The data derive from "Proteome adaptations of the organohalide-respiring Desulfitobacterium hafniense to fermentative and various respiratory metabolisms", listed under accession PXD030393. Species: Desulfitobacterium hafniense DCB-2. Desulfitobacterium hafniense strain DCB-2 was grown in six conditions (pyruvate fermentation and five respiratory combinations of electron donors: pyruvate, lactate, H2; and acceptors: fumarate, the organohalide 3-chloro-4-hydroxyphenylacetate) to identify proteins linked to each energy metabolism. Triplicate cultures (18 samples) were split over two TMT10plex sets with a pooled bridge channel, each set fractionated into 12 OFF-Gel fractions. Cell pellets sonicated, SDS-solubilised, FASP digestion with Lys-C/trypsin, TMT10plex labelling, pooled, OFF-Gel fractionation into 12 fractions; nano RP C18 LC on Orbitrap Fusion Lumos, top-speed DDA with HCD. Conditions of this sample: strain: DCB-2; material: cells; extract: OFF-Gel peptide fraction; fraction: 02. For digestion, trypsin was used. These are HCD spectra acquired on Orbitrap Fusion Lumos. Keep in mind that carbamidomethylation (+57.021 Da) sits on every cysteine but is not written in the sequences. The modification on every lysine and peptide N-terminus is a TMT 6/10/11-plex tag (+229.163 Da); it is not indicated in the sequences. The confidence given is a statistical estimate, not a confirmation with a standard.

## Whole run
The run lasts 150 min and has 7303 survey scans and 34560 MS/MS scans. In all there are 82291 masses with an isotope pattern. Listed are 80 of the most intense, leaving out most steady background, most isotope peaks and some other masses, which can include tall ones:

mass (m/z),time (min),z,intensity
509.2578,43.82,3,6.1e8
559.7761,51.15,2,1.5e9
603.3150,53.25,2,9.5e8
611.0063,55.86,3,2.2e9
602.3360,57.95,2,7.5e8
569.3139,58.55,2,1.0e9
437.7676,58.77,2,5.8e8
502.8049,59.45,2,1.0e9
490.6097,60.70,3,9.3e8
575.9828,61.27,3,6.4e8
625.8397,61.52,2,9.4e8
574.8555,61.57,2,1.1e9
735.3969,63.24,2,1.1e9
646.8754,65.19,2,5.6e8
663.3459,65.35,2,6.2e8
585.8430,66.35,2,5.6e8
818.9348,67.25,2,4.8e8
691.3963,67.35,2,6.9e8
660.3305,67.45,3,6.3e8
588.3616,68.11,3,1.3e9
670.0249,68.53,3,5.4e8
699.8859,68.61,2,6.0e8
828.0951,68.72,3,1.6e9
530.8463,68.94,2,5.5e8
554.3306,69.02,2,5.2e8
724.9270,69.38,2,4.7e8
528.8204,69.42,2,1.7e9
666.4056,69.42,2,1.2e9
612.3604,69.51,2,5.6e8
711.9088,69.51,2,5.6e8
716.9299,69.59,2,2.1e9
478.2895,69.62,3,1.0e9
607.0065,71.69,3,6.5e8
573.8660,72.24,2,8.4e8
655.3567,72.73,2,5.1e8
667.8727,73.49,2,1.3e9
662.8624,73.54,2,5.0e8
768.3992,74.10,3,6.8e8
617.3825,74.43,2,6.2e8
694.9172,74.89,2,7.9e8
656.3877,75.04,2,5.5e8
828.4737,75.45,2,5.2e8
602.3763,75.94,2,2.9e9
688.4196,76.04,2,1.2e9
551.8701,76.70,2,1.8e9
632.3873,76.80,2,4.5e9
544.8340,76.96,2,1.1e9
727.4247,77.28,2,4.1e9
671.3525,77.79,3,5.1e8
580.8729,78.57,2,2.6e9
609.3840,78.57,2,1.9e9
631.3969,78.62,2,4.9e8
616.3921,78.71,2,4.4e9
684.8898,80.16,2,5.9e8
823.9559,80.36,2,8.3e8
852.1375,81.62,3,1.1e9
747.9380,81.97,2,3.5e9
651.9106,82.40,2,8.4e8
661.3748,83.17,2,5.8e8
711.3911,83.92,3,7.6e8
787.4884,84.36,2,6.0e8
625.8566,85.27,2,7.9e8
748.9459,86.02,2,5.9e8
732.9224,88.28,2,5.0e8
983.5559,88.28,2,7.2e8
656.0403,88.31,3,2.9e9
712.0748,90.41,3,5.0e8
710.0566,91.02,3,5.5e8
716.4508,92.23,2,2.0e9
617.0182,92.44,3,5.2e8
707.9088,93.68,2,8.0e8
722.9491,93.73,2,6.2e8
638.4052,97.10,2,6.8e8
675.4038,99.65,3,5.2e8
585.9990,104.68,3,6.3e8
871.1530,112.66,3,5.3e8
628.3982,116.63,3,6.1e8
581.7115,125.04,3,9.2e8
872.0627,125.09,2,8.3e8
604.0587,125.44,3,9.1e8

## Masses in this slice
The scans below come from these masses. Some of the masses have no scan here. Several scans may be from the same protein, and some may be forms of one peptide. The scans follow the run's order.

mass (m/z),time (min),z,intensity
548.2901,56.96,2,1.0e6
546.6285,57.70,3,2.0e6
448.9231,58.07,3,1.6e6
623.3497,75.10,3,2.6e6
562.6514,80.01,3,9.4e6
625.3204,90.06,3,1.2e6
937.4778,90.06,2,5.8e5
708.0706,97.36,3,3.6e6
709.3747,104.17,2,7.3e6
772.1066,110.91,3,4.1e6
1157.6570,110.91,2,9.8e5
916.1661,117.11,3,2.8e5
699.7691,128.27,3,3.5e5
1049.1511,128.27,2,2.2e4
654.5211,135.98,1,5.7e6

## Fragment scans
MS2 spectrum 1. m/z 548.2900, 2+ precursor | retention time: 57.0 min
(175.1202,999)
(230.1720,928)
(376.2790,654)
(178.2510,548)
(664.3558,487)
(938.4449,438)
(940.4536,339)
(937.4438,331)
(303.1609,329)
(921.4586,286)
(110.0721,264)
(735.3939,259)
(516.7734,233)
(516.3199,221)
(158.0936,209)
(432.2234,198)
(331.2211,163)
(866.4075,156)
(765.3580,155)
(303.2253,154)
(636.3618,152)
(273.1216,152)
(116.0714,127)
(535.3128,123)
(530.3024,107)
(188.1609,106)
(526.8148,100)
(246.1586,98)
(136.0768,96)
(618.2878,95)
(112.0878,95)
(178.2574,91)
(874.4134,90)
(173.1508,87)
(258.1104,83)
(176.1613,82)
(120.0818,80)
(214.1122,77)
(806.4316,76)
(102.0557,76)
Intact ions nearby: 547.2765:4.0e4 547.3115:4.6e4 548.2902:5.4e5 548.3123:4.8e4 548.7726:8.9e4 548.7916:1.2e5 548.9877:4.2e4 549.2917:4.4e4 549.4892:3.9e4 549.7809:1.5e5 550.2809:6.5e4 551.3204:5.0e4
Interpretation: TFGEAADR (99%)
Source protein: Alpha-1,4 glucan phosphorylase (Dhaf_3199, B8G1G6)
Labelled peaks: 102.0557: Imm-E | 112.0878: Imm-R-NH3 | 120.0818: Imm-F | 158.0936: y1-NH3 | 175.1202: y1 | 230.1720: cleaved tag | 258.1104: internal-GEA | 273.1216: y2-NH3 | 303.2253: a1 | 331.2211: b1 | 432.2234: y4 | 535.3128: b3 | 618.2878: y6 | 636.3618: a4 | 664.3558: b4 | 735.3939: b5 | 765.3580: y7 | 806.4316: b6 | 921.4586: b7

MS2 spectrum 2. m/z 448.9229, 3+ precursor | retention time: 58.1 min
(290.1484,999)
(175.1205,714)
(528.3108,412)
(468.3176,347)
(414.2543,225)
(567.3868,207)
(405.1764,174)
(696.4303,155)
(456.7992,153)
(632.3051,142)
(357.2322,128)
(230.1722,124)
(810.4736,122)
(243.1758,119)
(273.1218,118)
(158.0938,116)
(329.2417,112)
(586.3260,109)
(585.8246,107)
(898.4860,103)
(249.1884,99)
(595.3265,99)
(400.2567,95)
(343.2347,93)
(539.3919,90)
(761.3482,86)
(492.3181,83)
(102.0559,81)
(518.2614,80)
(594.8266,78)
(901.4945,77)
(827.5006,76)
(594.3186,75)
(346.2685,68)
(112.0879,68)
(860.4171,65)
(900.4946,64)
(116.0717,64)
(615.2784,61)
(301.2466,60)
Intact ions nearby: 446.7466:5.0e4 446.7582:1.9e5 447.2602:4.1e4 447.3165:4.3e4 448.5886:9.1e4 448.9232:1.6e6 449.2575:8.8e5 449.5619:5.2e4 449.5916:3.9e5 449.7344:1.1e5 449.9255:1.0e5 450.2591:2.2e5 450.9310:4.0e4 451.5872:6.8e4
Interpretation: VRVENIDDR (99%)
Source protein: Alpha-1,4 glucan phosphorylase (Dhaf_3199, B8G1G6)
Labelled peaks: 102.0559: Imm-E | 112.0879: Imm-R-NH3 | 158.0938: y1-NH3 | 175.1205: y1 | 230.1722: cleaved tag | 243.1758: b2 2+ | 273.1218: y2-NH3 | 290.1484: y2 | 301.2466: a1 | 329.2417: b1 | 357.2322: b4 2+ | 405.1764: y3 | 414.2543: b5 2+ | 468.3176: b2-NH3 | 518.2614: y4 | 528.3108: b7 2+ | 567.3868: b3-NH3 | 585.8246: b8 2+ | 586.3260: b8 2+ isotope | 615.2784: y5-NH3 | 632.3051: y5 | 696.4303: b4-NH3 | 761.3482: y6 | 810.4736: b5-NH3 | 827.5006: b5 | 860.4171: y7

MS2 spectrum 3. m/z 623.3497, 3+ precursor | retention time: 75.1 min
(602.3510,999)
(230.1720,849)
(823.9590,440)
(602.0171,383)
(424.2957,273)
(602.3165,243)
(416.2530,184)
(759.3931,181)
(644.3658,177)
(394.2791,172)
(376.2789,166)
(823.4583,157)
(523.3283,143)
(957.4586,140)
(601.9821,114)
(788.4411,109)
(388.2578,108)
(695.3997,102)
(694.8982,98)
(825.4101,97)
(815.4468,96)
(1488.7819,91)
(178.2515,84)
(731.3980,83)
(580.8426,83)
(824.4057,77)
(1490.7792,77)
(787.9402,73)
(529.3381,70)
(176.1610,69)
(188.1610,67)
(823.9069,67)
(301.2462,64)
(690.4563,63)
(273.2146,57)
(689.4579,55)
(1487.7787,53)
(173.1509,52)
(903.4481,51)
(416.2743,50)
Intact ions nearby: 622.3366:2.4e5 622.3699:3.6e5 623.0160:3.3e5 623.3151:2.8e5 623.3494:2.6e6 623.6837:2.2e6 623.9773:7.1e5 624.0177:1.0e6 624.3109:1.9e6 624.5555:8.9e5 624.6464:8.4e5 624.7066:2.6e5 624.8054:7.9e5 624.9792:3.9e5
Interpretation: WLDDM[Oxidation]DNKK (99%)
Source protein: Beta-lactamase domain protein (Dhaf_2788, B8FX93)
Labelled peaks: 230.1720: cleaved tag | 376.2789: y1 | 388.2578: a1 | 416.2530: b1 | 424.2957: y3 2+ | 529.3381: b2 | 602.0171: p-CH4SO 3+ | 644.3658: b3 | 731.3980: a4 | 759.3931: b4 | 957.4586: b6-CH4SO

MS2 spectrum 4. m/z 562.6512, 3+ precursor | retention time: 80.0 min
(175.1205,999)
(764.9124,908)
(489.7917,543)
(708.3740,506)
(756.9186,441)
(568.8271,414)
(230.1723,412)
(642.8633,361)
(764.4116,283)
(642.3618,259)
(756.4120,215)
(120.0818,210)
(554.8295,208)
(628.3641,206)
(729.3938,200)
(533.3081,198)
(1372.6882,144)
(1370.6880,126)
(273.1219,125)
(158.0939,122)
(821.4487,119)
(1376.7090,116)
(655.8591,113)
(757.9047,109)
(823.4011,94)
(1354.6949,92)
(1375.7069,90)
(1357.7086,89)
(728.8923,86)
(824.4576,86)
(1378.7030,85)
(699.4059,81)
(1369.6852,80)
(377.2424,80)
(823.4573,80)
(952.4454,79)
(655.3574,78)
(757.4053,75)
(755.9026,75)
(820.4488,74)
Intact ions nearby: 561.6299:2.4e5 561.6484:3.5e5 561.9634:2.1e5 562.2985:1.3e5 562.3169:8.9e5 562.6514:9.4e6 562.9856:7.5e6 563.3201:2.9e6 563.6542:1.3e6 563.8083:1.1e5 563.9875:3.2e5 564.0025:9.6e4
Interpretation: FKEDSAFLDR (99%)
Source protein: Alpha-1,4 glucan phosphorylase (Dhaf_3199, B8G1G6)
Labelled peaks: 120.0818: Imm-F | 158.0939: y1-NH3 | 175.1205: y1 | 230.1723: cleaved tag | 273.1219: y2-NH3 | 377.2424: b1 | 489.7917: b4 2+ | 533.3081: b5 2+ | 568.8271: b6 2+ | 642.3618: b7 2+ | 642.8633: b7 2+ isotope | 655.3574: y9 2+ | 655.8591: y9 2+ isotope | 708.3740: y6 | 756.4120: b9 2+ | 823.4011: y7 | 952.4454: y8

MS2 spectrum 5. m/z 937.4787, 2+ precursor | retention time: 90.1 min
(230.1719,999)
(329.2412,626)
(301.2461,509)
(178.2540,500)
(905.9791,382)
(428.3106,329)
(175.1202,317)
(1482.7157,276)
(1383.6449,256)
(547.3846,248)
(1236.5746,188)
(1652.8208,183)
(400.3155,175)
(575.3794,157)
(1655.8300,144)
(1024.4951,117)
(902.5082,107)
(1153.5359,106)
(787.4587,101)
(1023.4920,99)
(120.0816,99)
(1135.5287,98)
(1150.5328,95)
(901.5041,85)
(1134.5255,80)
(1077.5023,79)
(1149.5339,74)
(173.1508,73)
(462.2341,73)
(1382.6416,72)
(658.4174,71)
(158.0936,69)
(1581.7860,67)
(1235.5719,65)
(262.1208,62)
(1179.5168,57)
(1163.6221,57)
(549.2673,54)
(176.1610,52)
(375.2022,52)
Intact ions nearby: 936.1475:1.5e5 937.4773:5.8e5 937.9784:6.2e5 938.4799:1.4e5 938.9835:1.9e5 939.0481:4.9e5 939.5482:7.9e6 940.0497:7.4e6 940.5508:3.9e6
Interpretation: VVFM[Oxidation]ENFNVSSAER (99%)
Source protein: Alpha-1,4 glucan phosphorylase (Dhaf_3199, B8G1G6)
Labelled peaks: 120.0816: Imm-F | 158.0936: y1-NH3 | 175.1202: y1 | 230.1719: cleaved tag | 262.1208: internal-NF | 301.2461: a1 | 329.2412: b1 | 375.2022: y3 | 400.3155: a2 | 428.3106: b2 | 462.2341: y4 | 547.3846: a3 | 549.2673: y5 | 575.3794: b3 | 658.4174: b4-CH4SO | 787.4587: b5-CH4SO | 901.5041: b6-CH4SO | 1023.4920: y9 | 1024.4951: y9 isotope | 1134.5255: y10-H2O | 1135.5287: y10-H2O isotope | 1235.5719: y11-CH4SO | 1382.6416: y12-CH4SO | 1482.7157: b11-NH3

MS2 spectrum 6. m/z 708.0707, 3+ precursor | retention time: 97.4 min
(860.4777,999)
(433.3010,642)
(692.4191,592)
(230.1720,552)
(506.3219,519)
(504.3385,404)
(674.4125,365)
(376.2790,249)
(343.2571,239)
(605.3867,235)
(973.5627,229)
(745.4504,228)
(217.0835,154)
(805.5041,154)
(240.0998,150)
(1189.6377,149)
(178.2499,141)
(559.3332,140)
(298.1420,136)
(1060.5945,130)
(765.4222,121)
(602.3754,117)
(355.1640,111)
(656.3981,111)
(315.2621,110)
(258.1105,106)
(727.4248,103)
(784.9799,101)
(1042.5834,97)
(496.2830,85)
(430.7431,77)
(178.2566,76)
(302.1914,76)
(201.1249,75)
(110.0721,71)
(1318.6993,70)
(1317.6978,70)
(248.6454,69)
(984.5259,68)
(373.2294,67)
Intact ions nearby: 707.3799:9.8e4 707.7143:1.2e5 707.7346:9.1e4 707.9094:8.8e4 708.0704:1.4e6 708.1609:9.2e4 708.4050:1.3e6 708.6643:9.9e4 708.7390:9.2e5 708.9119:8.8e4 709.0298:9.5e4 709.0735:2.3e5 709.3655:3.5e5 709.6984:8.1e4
Interpretation: IYPAADLSEQISTAGK (99%)
Source protein: Alpha-1,4 glucan phosphorylase (Dhaf_3199, B8G1G6)
Labelled peaks: 201.1249: internal-LS | 217.0835: internal-SE | 230.1720: cleaved tag | 240.0998: internal-EQ-H2O | 258.1105: internal-EQ | 315.2621: a1 | 343.2571: b1 | 355.1640: internal-PAAD | 376.2790: y1 | 433.3010: y2 | 504.3385: y3 | 506.3219: b2 | 605.3867: y4 | 656.3981: b4-H2O | 674.4125: b4 | 692.4191: y5 | 745.4504: b5 | 805.5041: y6 | 860.4777: b6 | 973.5627: b7 | 1042.5834: b8-H2O | 1060.5945: b8 | 1189.6377: b9 | 1317.6978: b10 | 1318.6993: b10 isotope

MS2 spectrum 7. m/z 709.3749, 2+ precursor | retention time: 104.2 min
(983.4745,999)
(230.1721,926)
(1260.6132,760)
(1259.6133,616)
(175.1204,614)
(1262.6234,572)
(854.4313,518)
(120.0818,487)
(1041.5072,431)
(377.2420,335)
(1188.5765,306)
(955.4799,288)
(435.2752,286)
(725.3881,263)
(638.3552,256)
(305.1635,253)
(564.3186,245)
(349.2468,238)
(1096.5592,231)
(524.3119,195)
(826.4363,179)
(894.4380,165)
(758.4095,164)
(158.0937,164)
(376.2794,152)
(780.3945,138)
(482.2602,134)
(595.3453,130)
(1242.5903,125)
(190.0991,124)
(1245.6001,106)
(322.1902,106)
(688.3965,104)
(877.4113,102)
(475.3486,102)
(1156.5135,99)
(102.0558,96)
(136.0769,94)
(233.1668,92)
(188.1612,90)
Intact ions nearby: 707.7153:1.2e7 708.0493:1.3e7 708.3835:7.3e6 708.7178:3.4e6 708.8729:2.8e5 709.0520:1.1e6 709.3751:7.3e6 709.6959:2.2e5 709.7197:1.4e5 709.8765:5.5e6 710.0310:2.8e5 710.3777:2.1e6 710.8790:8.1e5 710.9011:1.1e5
Interpretation: FFNSEELFR (99%)
Source protein: Alpha-1,4 glucan phosphorylase (Dhaf_3199, B8G1G6)
Labelled peaks: 102.0558: Imm-E | 120.0818: Imm-F | 158.0937: y1-NH3 | 175.1204: y1 | 230.1721: cleaved tag | 305.1635: y2-NH3 | 322.1902: y2 | 349.2468: a1 | 377.2420: b1 | 435.2752: y3 | 524.3119: b2 | 564.3186: y4 | 638.3552: b3 | 725.3881: b4 | 780.3945: y6 | 826.4363: a5 | 854.4313: b5 | 877.4113: y7-NH3 | 894.4380: y7 | 955.4799: a6 | 983.4745: b6 | 1041.5072: y8 | 1096.5592: b7

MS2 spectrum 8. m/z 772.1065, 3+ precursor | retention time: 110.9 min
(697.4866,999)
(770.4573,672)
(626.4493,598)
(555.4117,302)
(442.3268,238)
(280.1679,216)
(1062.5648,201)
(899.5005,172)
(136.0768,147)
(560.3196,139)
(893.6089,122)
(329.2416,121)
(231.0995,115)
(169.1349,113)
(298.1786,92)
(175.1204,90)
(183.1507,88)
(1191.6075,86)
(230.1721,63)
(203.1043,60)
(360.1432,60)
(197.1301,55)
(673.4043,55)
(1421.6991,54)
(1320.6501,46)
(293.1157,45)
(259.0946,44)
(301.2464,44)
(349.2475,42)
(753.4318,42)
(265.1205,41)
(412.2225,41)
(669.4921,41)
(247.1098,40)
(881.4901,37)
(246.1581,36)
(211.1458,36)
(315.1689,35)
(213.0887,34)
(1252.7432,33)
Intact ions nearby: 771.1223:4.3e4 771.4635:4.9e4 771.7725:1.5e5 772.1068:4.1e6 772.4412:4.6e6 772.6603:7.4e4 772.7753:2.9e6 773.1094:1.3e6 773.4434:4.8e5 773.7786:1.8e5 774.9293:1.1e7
Interpretation: VLIAAPVTEEYEPISNLAR (99%)
Source protein: Methyl-accepting chemotaxis sensory transducer (Dhaf_3136, B8G098)
Labelled peaks: 136.0768: Imm-Y | 169.1349: internal-PV-CO | 175.1204: y1 | 183.1507: internal-PI-CO | 197.1301: internal-PV | 203.1043: internal-TE-CO | 211.1458: internal-PI | 213.0887: internal-TE-H2O | 230.1721: cleaved tag | 231.0995: internal-TE | 246.1581: y2 | 259.0946: internal-EE | 265.1205: internal-EY-CO | 280.1679: internal-PVT-H2O | 293.1157: internal-EY | 298.1786: internal-PVT | 301.2464: a1 | 315.1689: internal-ISN | 329.2416: b1 | 360.1432: internal-TEE | 412.2225: internal-PISN | 442.3268: b2 | 555.4117: b3 | 560.3196: y5 | 626.4493: b4 | 669.4921: a5 | 673.4043: y6 | 697.4866: b5 | 753.4318: y7-NH3 | 770.4573: y7 | 881.4901: y8-H2O | 893.6089: b7 | 899.5005: y8 | 1062.5648: y9 | 1191.6075: y10 | 1252.7432: b10 | 1320.6501: y11 | 1421.6991: y12

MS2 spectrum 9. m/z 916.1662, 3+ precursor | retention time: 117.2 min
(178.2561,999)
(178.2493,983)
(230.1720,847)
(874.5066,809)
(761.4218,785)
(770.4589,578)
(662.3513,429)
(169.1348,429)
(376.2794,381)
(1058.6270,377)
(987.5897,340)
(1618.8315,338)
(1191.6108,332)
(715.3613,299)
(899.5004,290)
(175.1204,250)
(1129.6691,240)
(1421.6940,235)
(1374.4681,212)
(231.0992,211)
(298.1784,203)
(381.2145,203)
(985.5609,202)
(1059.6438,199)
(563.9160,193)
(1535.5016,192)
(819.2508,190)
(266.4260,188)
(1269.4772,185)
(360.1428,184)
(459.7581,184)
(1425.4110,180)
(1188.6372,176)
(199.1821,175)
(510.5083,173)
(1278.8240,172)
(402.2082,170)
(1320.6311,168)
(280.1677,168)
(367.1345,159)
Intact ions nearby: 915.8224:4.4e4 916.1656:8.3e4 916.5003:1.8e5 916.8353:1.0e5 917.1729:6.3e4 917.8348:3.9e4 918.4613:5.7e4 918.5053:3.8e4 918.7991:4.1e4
Against scan 8, the neutral mass is about 432.18 Da heavier. The peaks in common include scan 8's y1, y7, y8, y10 and y12. Shifted by that mass: that scan's b1 to 761.4218 (b4 here), b2 to 874.5066 (b5 here), b3 to 987.5897 (b6 here), b4 to 1058.6270 (b7 here), b5 to 1129.6691 (b8 here).
Interpretation: QW[Trp->Kynurenin]NVLIAAPVTEEYEPISNLAR (85%)
Source protein: Methyl-accepting chemotaxis sensory transducer (Dhaf_3136, B8G098)
Labelled peaks: 175.1204: y1 | 230.1720: cleaved tag | 280.1677: internal-PVT-H2O | 298.1784: internal-PVT | 360.1428: internal-TEE | 662.3513: b3 | 761.4218: b4 | 770.4589: y7 | 874.5066: b5 | 899.5004: y8 | 987.5897: b6 | 1058.6270: b7 | 1129.6691: b8 | 1191.6108: y10 | 1421.6940: y12

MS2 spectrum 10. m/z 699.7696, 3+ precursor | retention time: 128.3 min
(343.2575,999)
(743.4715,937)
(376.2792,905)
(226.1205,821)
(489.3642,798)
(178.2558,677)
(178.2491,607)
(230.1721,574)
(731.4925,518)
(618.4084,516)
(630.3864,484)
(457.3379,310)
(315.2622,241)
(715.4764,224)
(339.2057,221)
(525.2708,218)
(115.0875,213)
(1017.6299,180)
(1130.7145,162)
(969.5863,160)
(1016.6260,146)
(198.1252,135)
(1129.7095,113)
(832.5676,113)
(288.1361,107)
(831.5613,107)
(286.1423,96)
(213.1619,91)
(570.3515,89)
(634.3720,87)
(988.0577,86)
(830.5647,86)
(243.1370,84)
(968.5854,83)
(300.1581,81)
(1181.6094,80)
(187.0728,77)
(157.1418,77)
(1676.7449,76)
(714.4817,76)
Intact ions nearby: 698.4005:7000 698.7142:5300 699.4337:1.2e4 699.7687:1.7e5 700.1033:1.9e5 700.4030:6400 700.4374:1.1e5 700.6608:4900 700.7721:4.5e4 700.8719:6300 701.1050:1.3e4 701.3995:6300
Interpretation: IPW[Trp->Kynurenin]IPQLGEVLEIK (90%)
Source protein: Beta-lactamase domain protein (Dhaf_2788, B8FX93)
Labelled peaks: 187.0728: internal-GE | 198.1252: internal-PQ-CO | 213.1619: internal-VL | 226.1205: internal-PQ | 230.1721: cleaved tag | 243.1370: internal-LE | 286.1423: internal-GEV | 288.1361: internal-PW[Trp->Kynurenin] | 300.1581: internal-LGE | 315.2622: a1 | 339.2057: internal-IPQ | 343.2575: b1 | 376.2792: y1 | 489.3642: y2 | 525.2708: internal-PQLGE | 618.4084: y3 | 630.3864: b3 | 715.4764: a4 | 731.4925: y4 | 743.4715: b4 | 830.5647: y5 | 968.5854: b6 | 1016.6260: y7 | 1017.6299: y7 isotope | 1129.7095: y8

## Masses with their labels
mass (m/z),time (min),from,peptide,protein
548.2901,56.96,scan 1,TFGEAADR,"Alpha-1,4 glucan phosphorylase (B8G1G6)"
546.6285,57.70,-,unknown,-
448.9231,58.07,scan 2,VRVENIDDR,"Alpha-1,4 glucan phosphorylase (B8G1G6)"
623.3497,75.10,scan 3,WLDDM[Oxidation]DNKK,Beta-lactamase domain protein (B8FX93)
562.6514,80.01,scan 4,FKEDSAFLDR,"Alpha-1,4 glucan phosphorylase (B8G1G6)"
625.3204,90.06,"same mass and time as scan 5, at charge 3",VVFM[Oxidation]ENFNVSSAER,"Alpha-1,4 glucan phosphorylase (B8G1G6)"
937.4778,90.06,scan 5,VVFM[Oxidation]ENFNVSSAER,"Alpha-1,4 glucan phosphorylase (B8G1G6)"
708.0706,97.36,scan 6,IYPAADLSEQISTAGK,"Alpha-1,4 glucan phosphorylase (B8G1G6)"
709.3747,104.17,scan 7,FFNSEELFR,"Alpha-1,4 glucan phosphorylase (B8G1G6)"
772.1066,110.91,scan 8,VLIAAPVTEEYEPISNLAR,Methyl-accepting chemotaxis sensory transducer (B8G098)
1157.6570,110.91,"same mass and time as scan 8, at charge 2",VLIAAPVTEEYEPISNLAR,Methyl-accepting chemotaxis sensory transducer (B8G098)
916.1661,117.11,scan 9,QW[Trp->Kynurenin]NVLIAAPVTEEYEPISNLAR,Methyl-accepting chemotaxis sensory transducer (B8G098)
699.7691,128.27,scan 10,IPW[Trp->Kynurenin]IPQLGEVLEIK,Beta-lactamase domain protein (B8FX93)
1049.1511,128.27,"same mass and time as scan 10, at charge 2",IPW[Trp->Kynurenin]IPQLGEVLEIK,Beta-lactamase domain protein (B8FX93)
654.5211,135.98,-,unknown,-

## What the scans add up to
- Scans 1, 2, 4, 5, 6 and 7: 6 peptides of Alpha-1,4 glucan phosphorylase (Dhaf_3199, B8G1G6). These scans cover residues 188-196, 398-406, 501-510, 619-648 and 761-768 of its 811 residues.
- Scans 3 and 10: 2 peptides of Beta-lactamase domain protein (Dhaf_2788, B8FX93). These scans cover residues 451-464 and 560-568 of its 570 residues.
- Scans 8 and 9: 2 peptides of Methyl-accepting chemotaxis sensory transducer (Dhaf_3136, B8G098). These scans cover residues 277-298 of its 678 residues.